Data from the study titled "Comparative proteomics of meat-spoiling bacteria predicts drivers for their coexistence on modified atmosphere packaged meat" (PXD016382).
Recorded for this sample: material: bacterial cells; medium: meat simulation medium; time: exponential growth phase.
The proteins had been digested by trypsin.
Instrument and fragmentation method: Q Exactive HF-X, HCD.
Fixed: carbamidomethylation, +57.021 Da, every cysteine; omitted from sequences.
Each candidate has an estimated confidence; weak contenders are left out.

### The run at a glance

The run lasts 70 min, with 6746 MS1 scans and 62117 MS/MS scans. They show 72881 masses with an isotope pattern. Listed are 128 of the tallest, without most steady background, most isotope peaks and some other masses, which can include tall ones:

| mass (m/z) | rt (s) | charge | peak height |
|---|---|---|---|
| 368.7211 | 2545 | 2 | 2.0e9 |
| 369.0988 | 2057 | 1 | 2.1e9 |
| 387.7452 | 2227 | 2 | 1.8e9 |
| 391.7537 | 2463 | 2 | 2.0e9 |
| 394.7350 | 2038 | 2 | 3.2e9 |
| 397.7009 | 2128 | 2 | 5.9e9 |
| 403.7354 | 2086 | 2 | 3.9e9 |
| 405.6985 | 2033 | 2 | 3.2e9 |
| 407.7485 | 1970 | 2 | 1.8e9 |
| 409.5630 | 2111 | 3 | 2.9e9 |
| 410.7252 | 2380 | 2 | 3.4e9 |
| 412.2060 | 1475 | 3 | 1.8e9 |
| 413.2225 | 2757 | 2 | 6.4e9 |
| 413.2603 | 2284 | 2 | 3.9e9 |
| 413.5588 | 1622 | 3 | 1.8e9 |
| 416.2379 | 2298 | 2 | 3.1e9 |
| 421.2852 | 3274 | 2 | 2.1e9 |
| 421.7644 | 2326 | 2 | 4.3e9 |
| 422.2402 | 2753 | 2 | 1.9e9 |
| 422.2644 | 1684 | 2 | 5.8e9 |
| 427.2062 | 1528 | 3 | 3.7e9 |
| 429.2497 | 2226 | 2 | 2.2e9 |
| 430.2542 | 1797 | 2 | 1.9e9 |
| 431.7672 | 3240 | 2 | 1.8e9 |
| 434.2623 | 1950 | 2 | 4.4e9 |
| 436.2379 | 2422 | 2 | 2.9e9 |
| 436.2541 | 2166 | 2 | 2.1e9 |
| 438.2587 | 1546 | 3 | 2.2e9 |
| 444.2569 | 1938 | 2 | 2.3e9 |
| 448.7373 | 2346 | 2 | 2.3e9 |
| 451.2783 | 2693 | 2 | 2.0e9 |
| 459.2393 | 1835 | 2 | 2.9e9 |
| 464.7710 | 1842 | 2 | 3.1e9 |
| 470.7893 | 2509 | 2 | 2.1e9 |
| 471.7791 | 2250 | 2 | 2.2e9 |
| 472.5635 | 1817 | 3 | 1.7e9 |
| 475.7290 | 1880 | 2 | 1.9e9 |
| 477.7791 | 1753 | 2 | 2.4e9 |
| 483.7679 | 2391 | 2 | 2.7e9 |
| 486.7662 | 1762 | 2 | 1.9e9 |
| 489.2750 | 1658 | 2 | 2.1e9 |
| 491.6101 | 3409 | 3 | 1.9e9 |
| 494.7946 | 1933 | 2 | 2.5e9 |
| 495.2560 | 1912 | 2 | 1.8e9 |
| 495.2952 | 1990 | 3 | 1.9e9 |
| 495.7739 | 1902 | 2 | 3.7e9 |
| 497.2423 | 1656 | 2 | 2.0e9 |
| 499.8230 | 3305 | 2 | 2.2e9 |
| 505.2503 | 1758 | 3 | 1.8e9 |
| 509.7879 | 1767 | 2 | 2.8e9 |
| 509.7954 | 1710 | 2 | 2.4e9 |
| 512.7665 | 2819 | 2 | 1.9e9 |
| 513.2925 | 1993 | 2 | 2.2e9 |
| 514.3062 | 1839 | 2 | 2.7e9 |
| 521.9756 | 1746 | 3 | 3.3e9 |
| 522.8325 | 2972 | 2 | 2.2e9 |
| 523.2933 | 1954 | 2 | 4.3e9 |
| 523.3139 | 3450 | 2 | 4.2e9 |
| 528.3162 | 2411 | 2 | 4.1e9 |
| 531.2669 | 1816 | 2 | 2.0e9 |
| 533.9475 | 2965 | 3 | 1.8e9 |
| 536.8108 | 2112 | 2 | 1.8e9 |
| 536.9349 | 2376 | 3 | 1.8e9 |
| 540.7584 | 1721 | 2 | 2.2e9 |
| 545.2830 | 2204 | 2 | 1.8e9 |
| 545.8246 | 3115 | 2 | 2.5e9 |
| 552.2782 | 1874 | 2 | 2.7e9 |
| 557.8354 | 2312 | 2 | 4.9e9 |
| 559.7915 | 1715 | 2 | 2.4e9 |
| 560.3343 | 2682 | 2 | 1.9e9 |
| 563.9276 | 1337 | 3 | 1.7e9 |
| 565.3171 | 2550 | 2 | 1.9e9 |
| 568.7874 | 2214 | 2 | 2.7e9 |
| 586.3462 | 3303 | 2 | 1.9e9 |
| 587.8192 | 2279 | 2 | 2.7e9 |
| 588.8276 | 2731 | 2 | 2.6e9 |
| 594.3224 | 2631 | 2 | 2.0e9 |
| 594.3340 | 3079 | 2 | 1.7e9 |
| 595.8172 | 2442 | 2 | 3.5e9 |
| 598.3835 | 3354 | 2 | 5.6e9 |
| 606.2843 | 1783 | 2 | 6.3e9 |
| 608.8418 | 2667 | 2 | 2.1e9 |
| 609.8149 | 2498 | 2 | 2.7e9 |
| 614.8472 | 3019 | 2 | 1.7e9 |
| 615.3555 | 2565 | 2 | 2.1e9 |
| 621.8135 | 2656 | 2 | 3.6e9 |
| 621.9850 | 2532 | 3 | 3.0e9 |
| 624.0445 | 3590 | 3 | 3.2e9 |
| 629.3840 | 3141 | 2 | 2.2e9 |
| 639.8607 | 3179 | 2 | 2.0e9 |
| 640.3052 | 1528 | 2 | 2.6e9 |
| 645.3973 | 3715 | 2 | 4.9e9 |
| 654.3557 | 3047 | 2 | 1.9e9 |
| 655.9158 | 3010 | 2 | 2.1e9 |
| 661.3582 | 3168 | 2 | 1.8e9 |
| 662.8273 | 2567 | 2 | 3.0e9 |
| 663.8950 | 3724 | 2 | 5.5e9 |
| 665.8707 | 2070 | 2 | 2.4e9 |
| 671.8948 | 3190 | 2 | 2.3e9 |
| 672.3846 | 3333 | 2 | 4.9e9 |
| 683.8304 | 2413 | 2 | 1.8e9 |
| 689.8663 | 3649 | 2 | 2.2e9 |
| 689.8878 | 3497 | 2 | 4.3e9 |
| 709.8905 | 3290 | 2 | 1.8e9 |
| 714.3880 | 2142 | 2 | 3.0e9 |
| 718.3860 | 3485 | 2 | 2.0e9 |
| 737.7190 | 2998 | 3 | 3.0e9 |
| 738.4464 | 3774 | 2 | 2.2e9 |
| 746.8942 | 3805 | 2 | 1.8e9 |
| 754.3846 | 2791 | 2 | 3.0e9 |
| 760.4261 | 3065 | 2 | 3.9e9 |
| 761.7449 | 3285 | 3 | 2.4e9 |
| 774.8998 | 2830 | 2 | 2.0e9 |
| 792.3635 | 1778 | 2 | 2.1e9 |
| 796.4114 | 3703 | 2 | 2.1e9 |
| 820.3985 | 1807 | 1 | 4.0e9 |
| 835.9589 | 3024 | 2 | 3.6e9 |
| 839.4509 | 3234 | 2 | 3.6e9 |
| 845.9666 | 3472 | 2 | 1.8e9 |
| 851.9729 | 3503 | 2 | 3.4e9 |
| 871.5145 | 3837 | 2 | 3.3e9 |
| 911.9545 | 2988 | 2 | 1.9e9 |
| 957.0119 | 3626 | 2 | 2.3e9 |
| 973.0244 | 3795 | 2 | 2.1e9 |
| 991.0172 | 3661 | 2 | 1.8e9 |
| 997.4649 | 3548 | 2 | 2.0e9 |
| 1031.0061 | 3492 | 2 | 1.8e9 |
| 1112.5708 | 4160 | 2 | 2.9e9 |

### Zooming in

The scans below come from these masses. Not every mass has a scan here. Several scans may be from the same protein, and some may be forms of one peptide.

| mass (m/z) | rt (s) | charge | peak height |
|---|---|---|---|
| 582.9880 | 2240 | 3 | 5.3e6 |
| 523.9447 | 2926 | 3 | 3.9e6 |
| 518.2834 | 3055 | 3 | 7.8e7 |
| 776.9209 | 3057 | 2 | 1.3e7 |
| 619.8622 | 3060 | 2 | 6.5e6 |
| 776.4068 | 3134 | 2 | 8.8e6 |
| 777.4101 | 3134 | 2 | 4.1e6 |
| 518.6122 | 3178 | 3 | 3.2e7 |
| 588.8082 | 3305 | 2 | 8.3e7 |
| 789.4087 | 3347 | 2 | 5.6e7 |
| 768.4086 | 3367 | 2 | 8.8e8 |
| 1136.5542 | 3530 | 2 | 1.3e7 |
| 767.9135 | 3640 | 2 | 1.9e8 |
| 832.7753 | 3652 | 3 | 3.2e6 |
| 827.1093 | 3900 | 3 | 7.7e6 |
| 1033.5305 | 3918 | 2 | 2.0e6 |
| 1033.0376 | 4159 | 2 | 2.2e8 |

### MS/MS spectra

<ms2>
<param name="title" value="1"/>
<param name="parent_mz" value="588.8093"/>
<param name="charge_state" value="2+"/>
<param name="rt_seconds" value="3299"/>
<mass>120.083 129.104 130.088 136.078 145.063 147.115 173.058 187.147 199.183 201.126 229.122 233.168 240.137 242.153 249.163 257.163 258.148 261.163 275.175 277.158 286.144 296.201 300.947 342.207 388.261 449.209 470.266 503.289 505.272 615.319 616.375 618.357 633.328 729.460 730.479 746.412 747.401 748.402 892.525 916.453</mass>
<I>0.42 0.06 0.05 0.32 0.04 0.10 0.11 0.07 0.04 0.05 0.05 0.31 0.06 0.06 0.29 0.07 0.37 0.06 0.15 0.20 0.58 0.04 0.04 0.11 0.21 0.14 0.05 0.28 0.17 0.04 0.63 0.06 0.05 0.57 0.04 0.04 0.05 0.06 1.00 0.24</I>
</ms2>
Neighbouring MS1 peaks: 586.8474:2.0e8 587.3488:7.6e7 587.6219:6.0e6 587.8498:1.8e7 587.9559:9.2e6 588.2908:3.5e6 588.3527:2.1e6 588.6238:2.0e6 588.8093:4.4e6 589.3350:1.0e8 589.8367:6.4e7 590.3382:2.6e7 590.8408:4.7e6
Peptide: FISVDSSFFK
Confidence in the match: 90%
From: Cyclic di-AMP binding protein CbpA (cbpA, A0A2R7ZVN0)
Fragment matches:
147.115,y1+
615.319,y5+
916.453,y8+
261.163,b2+
130.088,y1-NH3+
277.158,y2-NH3+
233.168,a2+
120.083,imm F

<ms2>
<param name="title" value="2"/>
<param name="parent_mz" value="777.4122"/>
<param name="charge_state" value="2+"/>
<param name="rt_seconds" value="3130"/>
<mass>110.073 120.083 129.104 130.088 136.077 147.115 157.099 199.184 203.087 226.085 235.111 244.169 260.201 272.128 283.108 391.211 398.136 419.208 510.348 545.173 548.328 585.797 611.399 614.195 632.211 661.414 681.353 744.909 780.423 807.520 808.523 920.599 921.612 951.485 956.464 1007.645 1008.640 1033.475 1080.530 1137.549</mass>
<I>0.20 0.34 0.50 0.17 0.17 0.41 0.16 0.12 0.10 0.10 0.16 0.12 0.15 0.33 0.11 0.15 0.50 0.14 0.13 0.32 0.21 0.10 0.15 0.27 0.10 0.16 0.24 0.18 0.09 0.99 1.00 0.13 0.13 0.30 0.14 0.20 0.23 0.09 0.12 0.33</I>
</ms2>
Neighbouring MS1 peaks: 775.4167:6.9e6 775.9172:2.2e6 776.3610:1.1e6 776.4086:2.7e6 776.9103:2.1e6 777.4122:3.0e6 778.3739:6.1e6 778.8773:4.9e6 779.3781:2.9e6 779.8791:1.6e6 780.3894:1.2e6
Peptide: AN[+0.9840]GGDMSLPVTHLLK
Confidence in the match: 95%
From: Cyclic di-AMP binding protein CbpA (cbpA, A0A2R7ZVN0)
Fragment matches:
147.115,y1+
260.201,y2+
510.348,y4+
611.399,y5+
807.520,y7+
920.599,y8+
1007.645,y9+
129.104,y1-H2O+
130.088,y1-NH3+
226.085,b3-H2O+
283.108,b4-H2O+
398.136,b5-H2O+
548.328,internal PVTHL
661.414,internal PVTHLL
110.073,imm H
808.523,y7+ iso1
1008.640,y9+ iso1

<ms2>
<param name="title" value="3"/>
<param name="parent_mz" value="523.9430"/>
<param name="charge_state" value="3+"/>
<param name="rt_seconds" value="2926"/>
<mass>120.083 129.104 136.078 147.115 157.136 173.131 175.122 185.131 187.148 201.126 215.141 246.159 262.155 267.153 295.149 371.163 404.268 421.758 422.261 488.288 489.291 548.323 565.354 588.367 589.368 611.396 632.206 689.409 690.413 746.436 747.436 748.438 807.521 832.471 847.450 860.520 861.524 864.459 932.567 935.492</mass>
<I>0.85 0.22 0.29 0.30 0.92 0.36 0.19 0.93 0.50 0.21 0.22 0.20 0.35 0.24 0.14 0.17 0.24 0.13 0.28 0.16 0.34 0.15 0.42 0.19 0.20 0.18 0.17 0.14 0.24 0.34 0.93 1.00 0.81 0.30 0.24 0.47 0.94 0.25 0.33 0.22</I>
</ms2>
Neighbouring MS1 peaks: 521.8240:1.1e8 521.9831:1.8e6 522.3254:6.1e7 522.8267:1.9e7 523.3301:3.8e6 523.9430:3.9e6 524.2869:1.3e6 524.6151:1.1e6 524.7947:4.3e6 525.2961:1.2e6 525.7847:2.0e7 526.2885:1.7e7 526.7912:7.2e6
Peptide: AN[+0.9840]GGDM[+15.9949]SLPVTHLLK
Confidence in the match: 35%
From: Cyclic di-AMP binding protein CbpA (cbpA, A0A2R7ZVN0), if the peptide is right
Fragment matches:
147.115,y1+
611.396,y5+
807.521,y7+
632.206,b7-H2O+

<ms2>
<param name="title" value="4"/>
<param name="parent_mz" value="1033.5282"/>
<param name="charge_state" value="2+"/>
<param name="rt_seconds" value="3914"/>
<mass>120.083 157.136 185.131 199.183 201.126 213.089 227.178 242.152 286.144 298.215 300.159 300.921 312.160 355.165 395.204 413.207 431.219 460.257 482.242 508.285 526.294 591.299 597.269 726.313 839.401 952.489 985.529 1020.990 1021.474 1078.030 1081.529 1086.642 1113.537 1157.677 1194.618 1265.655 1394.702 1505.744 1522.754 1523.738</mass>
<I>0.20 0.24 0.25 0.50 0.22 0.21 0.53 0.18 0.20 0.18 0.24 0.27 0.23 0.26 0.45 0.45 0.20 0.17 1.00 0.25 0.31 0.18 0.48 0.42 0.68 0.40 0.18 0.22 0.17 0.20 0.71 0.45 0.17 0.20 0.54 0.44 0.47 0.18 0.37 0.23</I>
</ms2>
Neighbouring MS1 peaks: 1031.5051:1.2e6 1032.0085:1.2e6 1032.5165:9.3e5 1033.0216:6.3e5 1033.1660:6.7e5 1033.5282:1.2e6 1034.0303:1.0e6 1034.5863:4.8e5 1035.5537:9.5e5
Peptide: ETVTLQEAIEILEN[+0.9840]SGYR
Confidence in the match: 99%
From: Cyclic di-AMP binding protein CbpA (cbpA, A0A2R7ZVN0)
Fragment matches:
395.204,y3+
482.242,y4+
597.269,y5+
726.313,y6+
839.401,y7+
952.489,y8+
1081.529,y9+
1194.618,y10+
1265.655,y11+
1394.702,y12+
1522.754,y13+
431.219,b4+
985.529,b9+
1505.744,y13-NH3+
213.089,b2-H2O+
312.160,b3-H2O+
413.207,b4-H2O+
526.294,b5-H2O+
157.136,internal AI-CO
185.131,internal AI
199.183,internal IL-CO
201.126,internal TV
227.178,internal IL
242.152,internal LQ

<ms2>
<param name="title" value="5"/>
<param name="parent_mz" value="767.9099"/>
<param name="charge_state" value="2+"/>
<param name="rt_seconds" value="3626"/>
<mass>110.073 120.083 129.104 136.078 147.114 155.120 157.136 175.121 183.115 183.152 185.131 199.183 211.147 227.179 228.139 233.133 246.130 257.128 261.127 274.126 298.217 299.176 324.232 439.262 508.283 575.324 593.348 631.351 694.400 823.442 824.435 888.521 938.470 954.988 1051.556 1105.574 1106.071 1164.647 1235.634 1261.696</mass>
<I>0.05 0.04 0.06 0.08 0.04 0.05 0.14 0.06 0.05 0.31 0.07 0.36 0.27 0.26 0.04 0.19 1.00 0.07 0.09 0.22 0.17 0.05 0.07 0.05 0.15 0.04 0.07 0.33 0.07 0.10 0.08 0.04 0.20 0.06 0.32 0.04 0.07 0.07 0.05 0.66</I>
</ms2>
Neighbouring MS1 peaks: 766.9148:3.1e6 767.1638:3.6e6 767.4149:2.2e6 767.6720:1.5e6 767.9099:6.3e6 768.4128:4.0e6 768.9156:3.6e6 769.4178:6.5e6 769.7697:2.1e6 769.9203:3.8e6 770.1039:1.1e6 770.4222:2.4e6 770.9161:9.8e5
Peptide: CIPILDETGTIFR
Confidence in the match: 99%
From: Cyclic di-AMP binding protein CbpA (cbpA, A0A2R7ZVN0)
Fragment matches:
175.121,y1+
593.348,y5+
694.400,y6+
823.442,y7+
938.470,y8+
1051.556,y9+
1164.647,y10+
1261.696,y11+
631.351,y11++
274.126,b2+
246.130,a2+
183.152,internal IP-CO
199.183,internal IL-CO
211.147,internal IP
227.179,internal IL
324.232,internal IPI
439.262,internal PILD
120.083,imm F

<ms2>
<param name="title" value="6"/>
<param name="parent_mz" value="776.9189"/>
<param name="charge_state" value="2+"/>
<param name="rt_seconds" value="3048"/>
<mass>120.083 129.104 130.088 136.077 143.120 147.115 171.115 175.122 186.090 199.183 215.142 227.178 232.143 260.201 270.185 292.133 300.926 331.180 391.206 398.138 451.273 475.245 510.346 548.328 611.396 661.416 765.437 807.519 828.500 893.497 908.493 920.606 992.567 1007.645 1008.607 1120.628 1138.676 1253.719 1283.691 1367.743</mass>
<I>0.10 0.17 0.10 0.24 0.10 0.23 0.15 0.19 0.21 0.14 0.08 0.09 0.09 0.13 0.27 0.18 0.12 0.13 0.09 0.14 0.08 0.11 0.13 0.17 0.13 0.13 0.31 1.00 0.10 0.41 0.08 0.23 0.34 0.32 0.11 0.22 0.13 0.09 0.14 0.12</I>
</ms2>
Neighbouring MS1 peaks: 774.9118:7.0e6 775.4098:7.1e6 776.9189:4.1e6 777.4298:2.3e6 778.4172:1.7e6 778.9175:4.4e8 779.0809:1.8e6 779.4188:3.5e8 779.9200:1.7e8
Against scan 2, the neutral mass is about 0.99 Da lighter. Shared peaks include that scan's y1+, y2+, y4+, y5+, y7+, y8+ and y9+.
Peptide: ANGGDMSLPVTHLLK
Confidence in the match: 99%
From: Cyclic di-AMP binding protein CbpA (cbpA, A0A2R7ZVN0)
Fragment matches:
147.115,y1+
260.201,y2+
510.346,y4+
611.396,y5+
807.519,y7+
920.606,y8+
1007.645,y9+
1138.676,y10+
1253.719,y11+
1367.743,y13+
186.090,b2+
129.104,y1-H2O+
130.088,y1-NH3+
398.138,b5-NH3+
451.273,internal VTHL
548.328,internal PVTHL
661.416,internal PVTHLL

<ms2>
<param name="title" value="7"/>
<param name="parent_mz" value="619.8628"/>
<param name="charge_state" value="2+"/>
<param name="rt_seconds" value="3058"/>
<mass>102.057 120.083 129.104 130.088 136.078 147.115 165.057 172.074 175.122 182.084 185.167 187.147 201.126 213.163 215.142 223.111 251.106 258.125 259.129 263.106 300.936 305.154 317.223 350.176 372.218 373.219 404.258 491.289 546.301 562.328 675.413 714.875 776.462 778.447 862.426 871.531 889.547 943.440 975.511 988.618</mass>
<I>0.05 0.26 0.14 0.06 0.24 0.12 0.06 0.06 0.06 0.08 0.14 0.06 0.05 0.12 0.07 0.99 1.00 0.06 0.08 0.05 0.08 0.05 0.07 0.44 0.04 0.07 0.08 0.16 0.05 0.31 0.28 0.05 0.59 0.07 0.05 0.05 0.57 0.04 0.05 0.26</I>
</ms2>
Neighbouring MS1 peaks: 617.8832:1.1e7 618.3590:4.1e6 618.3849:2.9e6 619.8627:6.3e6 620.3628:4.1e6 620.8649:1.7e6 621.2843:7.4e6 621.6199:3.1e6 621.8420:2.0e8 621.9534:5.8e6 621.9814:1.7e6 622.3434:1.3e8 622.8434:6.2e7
Peptide: SYVLTIASSGLK
Confidence in the match: 99%
From: Cyclic di-AMP binding protein CbpA (cbpA, A0A2R7ZVN0)
Fragment matches:
147.115,y1+
317.223,y3+
404.258,y4+
491.289,y5+
562.328,y6+
675.413,y7+
776.462,y8+
889.547,y9+
988.618,y10+
251.106,b2+
350.176,b3+
129.104,y1-H2O+
130.088,y1-NH3+
871.531,y9-H2O+
546.301,b5-H2O+
223.111,a2+
185.167,internal VL-CO
187.147,internal LT-CO
213.163,internal VL
215.142,internal LT
136.078,imm Y

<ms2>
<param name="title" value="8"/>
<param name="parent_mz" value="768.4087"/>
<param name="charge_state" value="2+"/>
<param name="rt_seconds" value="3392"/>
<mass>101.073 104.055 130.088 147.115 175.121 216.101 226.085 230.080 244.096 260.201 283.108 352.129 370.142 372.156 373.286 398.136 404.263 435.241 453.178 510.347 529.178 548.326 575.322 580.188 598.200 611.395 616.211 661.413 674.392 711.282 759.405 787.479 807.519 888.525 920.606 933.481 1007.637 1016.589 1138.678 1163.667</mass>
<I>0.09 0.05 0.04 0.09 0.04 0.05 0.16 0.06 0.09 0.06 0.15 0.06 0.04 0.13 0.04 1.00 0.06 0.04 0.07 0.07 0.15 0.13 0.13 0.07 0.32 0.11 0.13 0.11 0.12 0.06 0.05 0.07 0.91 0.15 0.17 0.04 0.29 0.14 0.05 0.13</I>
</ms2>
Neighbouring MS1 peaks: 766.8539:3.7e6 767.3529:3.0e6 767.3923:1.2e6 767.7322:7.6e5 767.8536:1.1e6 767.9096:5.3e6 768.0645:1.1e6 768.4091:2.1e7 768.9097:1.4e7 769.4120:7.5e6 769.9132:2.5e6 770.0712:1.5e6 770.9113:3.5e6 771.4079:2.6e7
Compared with scan 6, the neutral mass is about 17.02 Da lighter. The peaks in common include scan 6's y1+, y2+, y4+, y5+, y7+, y8+, y9+ and y10+.
Peptide: AN[-17.0265]GGDMSLPVTHLLK
Confidence in the match: 70%
From: Cyclic di-AMP binding protein CbpA (cbpA, A0A2R7ZVN0), if the peptide is right
Fragment matches:
147.115,y1+
260.201,y2+
373.286,y3+
510.347,y4+
611.395,y5+
807.519,y7+
404.263,y7++
920.606,y8+
1007.637,y9+
1138.678,y10+
226.085,b3+
283.108,b4+
398.136,b5+
529.178,b6+
616.211,b7+
130.088,y1-NH3+
598.200,b7-H2O+
711.282,b8-H2O+
370.142,a5+
759.405,prec-H2O++
230.080,internal GGD
435.241,internal PVTH
548.326,internal PVTHL
661.413,internal PVTHLL
104.055,imm M

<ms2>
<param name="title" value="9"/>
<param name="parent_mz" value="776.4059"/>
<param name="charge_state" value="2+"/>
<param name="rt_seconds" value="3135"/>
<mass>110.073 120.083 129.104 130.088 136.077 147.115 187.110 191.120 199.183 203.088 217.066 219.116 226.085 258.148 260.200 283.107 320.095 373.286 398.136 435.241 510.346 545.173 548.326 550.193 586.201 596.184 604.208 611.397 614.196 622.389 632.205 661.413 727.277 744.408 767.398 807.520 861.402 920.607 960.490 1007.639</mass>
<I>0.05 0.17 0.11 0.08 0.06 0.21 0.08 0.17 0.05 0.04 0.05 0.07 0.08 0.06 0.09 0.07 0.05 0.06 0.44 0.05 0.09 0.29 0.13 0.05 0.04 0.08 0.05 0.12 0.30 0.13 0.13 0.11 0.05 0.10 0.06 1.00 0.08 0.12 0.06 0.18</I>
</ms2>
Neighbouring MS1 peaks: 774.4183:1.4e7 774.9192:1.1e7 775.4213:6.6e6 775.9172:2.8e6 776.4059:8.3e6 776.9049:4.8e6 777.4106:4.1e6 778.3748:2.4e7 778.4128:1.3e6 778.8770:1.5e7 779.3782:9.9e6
Relative to scan 6, the neutral mass is about 1.03 Da lighter. Shared peaks include that scan's y1+, y2+, y4+, y5+, y7+, y8+ and y9+.
Peptide: AN[-17.0265]GGDM[+15.9949]SLPVTHLLK
Confidence in the match: 70%
From: Cyclic di-AMP binding protein CbpA (cbpA, A0A2R7ZVN0), if the peptide is right
Fragment matches:
147.115,y1+
260.200,y2+
373.286,y3+
510.346,y4+
611.397,y5+
807.520,y7+
920.607,y8+
1007.639,y9+
226.085,b3+
283.107,b4+
398.136,b5+
545.173,b6+
632.205,b7+
129.104,y1-H2O+
130.088,y1-NH3+
614.196,b7-H2O+
727.277,b8-H2O+
604.208,a7+
744.408,prec-CH4SO++
767.398,prec-H2O++
320.095,internal GDM[+15.9949]
435.241,internal PVTH
548.326,internal PVTHL
661.413,internal PVTHLL
110.073,imm H

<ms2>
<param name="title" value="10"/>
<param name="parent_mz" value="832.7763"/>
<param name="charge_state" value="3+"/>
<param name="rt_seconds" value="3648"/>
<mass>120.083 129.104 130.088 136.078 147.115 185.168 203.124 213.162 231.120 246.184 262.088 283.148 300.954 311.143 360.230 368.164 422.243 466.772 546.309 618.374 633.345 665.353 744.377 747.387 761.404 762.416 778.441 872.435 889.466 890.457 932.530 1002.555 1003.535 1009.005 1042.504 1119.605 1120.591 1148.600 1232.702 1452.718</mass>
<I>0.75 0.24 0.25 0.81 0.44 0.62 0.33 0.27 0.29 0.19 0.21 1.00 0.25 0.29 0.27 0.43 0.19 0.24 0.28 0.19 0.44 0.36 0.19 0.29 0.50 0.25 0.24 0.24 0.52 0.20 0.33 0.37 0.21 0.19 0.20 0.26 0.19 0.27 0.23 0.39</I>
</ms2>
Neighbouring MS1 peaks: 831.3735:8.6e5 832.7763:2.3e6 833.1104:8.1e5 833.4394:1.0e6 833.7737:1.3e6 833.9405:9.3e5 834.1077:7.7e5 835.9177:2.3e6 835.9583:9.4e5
Peptide: FYGILTHSSLLNM[+15.9949]LQQSWNVK as its M+1 isotope
Confidence in the match: 99%
From: Cyclic di-AMP binding protein CbpA (cbpA, A0A2R7ZVN0)
Fragment matches:
147.115,y1+
246.184,y2+
360.230,y3+
546.309,y4+
633.345,y5+
761.404,y6+
889.466,y7+
1002.555,y8+
311.143,b2+
368.164,b3+
1119.605,b10+
747.387,b13++
129.104,y1-H2O+
130.088,y1-NH3+
744.377,y6-NH3+
872.435,y7-NH3+
665.353,b12-NH3++
283.148,a2+
262.088,internal NM[+15.9949]
120.083,imm F
136.078,imm Y

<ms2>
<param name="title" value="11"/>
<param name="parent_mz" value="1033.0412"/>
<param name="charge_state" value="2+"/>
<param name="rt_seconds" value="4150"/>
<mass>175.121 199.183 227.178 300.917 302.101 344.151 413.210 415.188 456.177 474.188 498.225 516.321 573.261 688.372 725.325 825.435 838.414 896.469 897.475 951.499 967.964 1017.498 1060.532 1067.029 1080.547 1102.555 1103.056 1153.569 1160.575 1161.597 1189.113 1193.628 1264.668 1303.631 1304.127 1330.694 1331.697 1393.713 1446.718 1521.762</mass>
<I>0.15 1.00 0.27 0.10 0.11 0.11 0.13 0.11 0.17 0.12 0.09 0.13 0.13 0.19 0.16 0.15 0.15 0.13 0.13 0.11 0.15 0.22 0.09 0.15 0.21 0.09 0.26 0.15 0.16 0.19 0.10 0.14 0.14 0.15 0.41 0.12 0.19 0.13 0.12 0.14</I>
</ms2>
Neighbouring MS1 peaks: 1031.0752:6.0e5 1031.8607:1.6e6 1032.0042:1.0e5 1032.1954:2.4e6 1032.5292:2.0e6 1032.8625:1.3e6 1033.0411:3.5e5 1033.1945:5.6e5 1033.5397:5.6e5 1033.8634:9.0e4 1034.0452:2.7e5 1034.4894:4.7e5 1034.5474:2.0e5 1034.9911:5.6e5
Compared with scan 4, the neutral mass is about 0.97 Da lighter. Shifted by that mass: scan 4's y6+ to 725.325, y7+ to 838.414, y8+ to 951.499, y9+ to 1080.547, y10+ to 1193.628.
Peptide: ETVTLQEAIEILENSGYR
Confidence in the match: 99%
From: Cyclic di-AMP binding protein CbpA (cbpA, A0A2R7ZVN0)
Fragment matches:
175.121,y1+
725.325,y6+
838.414,y7+
951.499,y8+
1080.547,y9+
1193.628,y10+
1264.668,y11+
1393.713,y12+
1521.762,y13+
413.210,b4-H2O+

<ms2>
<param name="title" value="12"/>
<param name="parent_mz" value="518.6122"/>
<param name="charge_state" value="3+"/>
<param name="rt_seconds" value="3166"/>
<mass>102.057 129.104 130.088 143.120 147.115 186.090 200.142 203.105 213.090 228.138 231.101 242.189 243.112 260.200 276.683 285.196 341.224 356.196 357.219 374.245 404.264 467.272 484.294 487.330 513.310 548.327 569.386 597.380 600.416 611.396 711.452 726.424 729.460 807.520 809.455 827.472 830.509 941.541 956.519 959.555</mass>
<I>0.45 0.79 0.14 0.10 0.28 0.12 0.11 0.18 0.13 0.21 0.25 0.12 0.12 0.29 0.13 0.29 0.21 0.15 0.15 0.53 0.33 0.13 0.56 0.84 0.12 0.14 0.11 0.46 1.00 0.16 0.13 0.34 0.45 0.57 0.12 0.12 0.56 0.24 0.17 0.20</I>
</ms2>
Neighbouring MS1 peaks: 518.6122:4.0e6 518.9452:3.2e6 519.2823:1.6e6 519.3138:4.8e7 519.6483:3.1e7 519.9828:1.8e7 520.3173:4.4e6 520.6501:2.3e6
Peptide: AN[+0.9840]GGDMSLPVTHLLK
Confidence in the match: 25%
From: Cyclic di-AMP binding protein CbpA (cbpA, A0A2R7ZVN0), if the peptide is right
Fragment matches:
147.115,y1+
260.200,y2+
611.396,y5+
807.520,y7+
404.264,y7++
129.104,y1-H2O+
130.088,y1-NH3+
242.189,y2-H2O+

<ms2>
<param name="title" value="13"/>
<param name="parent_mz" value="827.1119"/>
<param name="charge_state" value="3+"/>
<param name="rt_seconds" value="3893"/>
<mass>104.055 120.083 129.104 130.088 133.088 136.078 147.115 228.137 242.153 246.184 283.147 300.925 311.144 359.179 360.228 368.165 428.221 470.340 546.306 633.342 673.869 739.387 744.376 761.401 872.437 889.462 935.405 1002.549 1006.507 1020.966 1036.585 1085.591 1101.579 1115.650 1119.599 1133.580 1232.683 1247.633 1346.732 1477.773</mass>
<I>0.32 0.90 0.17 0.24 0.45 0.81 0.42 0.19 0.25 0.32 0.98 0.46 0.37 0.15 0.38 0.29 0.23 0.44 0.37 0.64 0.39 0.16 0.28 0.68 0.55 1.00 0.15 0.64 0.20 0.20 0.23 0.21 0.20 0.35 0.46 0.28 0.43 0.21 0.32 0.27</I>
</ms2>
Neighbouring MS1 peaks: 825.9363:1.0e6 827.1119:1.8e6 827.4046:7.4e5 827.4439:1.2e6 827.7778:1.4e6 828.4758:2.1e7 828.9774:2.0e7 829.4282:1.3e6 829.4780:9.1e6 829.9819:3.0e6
Peptide: FYGILTHSSLLNMLQQSWNVK
Confidence in the match: 99%
From: Cyclic di-AMP binding protein CbpA (cbpA, A0A2R7ZVN0)
Fragment matches:
147.115,y1+
246.184,y2+
360.228,y3+
546.306,y4+
633.342,y5+
761.401,y6+
889.462,y7+
1002.549,y8+
1133.580,y9+
1247.633,y10+
311.144,b2+
368.165,b3+
1006.507,b9+
1119.599,b10+
1232.683,b11+
1346.732,b12+
673.869,b12++
1477.773,b13+
739.387,b13++
129.104,y1-H2O+
130.088,y1-NH3+
744.376,y6-NH3+
872.437,y7-NH3+
1101.579,b10-H2O+
283.147,a2+
228.137,internal LN
242.153,internal LQ
359.179,internal LNM
104.055,imm M
120.083,imm F
136.078,imm Y

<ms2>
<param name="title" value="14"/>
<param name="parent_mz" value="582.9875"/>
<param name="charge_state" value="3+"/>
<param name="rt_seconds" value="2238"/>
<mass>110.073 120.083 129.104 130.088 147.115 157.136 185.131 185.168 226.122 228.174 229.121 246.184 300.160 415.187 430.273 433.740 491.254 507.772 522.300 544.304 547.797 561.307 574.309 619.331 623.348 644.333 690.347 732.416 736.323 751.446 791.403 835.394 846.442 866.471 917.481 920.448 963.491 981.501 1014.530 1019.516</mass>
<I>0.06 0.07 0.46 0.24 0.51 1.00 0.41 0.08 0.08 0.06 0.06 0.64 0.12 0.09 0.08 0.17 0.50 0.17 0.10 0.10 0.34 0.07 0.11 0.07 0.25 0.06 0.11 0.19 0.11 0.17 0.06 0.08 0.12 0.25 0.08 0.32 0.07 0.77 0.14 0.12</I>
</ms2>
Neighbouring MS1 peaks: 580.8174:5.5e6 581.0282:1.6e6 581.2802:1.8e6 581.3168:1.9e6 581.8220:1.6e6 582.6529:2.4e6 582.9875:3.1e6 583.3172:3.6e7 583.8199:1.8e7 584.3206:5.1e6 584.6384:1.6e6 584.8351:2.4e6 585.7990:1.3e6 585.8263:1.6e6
Peptide: RTM[+15.9949]ITLPAGVEEEKR as its M+1 isotope
Confidence in the match: 90%
From: Cyclic di-AMP binding protein CbpA (cbpA, A0A2R7ZVN0)
Fragment matches:
561.307,y4+
690.347,y5+
846.442,y7+
917.481,y8+
1014.530,y9+
507.772,y9++
619.331,b5+
732.416,b6+

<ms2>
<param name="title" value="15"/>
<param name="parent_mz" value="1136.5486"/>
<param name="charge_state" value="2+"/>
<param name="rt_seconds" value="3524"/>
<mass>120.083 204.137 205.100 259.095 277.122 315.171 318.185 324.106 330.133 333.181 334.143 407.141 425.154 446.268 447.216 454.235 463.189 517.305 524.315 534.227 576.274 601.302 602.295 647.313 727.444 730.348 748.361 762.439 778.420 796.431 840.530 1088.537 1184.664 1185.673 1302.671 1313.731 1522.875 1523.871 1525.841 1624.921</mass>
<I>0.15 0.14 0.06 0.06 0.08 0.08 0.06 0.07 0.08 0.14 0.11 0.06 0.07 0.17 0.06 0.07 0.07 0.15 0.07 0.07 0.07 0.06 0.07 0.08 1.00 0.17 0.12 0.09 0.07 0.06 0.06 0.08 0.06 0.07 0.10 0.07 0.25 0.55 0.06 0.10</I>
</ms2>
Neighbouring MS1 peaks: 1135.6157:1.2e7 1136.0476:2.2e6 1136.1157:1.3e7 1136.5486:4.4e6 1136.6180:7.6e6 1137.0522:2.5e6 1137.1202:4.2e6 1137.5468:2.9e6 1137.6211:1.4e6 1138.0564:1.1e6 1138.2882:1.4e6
Peptide: YCTIASCITLDVEQDDLVR as its M+1 isotope
Confidence in the match: 80%
From: Cyclic di-AMP binding protein CbpA (cbpA, A0A2R7ZVN0), if the peptide is right
Fragment matches:
1088.537,y9+
1302.671,y11+
324.106,b2+
425.154,b3+
407.141,b3-H2O+

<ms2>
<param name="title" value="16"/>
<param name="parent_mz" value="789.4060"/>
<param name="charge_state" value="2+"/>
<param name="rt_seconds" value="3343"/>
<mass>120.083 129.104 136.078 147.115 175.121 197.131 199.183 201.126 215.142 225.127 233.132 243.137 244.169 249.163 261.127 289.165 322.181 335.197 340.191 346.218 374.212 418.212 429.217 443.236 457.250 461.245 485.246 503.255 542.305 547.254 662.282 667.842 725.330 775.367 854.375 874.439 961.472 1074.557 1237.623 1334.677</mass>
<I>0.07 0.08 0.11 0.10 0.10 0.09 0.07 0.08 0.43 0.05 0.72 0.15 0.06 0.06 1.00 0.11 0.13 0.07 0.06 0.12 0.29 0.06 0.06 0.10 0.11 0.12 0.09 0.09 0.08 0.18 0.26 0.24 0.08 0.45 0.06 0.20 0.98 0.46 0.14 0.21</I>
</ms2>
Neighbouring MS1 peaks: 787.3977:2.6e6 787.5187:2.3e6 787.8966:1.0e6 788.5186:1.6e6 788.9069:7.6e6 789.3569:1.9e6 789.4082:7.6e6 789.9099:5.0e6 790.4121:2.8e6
Peptide: ELPYISVLDEENR as its M+1 isotope
Confidence in the match: 99%
From: Cyclic di-AMP binding protein CbpA (cbpA, A0A2R7ZVN0)
Fragment matches:
175.121,y1+
289.165,y2+
418.212,y3+
547.254,y4+
662.282,y5+
775.367,y6+
874.439,y7+
961.472,y8+
1074.557,y9+
1237.623,y10+
1334.677,y11+
667.842,y11++
243.137,b2+
340.191,b3+
503.255,b4+
225.127,b2-H2O+
322.181,b3-H2O+
485.246,b4-H2O+
215.142,a2+
201.126,internal IS
233.132,internal PY-CO
261.127,internal PY
374.212,internal LPY
461.245,internal PYIS
136.078,imm Y

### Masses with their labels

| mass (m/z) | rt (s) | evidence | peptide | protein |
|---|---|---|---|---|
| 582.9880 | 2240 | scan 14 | RTM[+15.9949]ITLPAGVEEEKR as its M+1 isotope | cbpA |
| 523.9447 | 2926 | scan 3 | AN[+0.9840]GGDM[+15.9949]SLPVTHLLK (only a guess) | cbpA, if the peptide is right |
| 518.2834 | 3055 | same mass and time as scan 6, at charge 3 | ANGGDMSLPVTHLLK | cbpA |
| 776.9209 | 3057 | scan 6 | ANGGDMSLPVTHLLK | cbpA |
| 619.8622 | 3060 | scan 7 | SYVLTIASSGLK | cbpA |
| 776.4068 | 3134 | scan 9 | AN[-17.0265]GGDM[+15.9949]SLPVTHLLK (uncertain) | cbpA, if the peptide is right |
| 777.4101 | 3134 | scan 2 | AN[+0.9840]GGDMSLPVTHLLK | cbpA |
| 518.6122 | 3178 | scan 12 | AN[+0.9840]GGDMSLPVTHLLK (only a guess) | cbpA, if the peptide is right |
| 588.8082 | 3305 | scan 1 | FISVDSSFFK | cbpA |
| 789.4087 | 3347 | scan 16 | ELPYISVLDEENR as its M+1 isotope | cbpA |
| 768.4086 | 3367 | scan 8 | AN[-17.0265]GGDMSLPVTHLLK (uncertain) | cbpA, if the peptide is right |
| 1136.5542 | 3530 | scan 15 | YCTIASCITLDVEQDDLVR as its M+1 isotope (uncertain) | cbpA, if the peptide is right |
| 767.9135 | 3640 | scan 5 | CIPILDETGTIFR | cbpA |
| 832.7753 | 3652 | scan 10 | FYGILTHSSLLNM[+15.9949]LQQSWNVK as its M+1 isotope | cbpA |
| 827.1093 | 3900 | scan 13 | FYGILTHSSLLNMLQQSWNVK | cbpA |
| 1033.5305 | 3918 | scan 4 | ETVTLQEAIEILEN[+0.9840]SGYR | cbpA |
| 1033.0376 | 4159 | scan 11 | ETVTLQEAIEILENSGYR | cbpA |

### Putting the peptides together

- Scans 1, 2, 4, 5, 6, 7, 10, 11, 13, 14 and 16: 8 peptides of Cyclic di-AMP binding protein CbpA (cbpA, A0A2R7ZVN0). These scans cover residues 18-48, 61-75, 80-89, 96-129, 132-143 and 175-189 of its 213 residues. Scans 3, 8, 9, 12 and 15 may belong here too.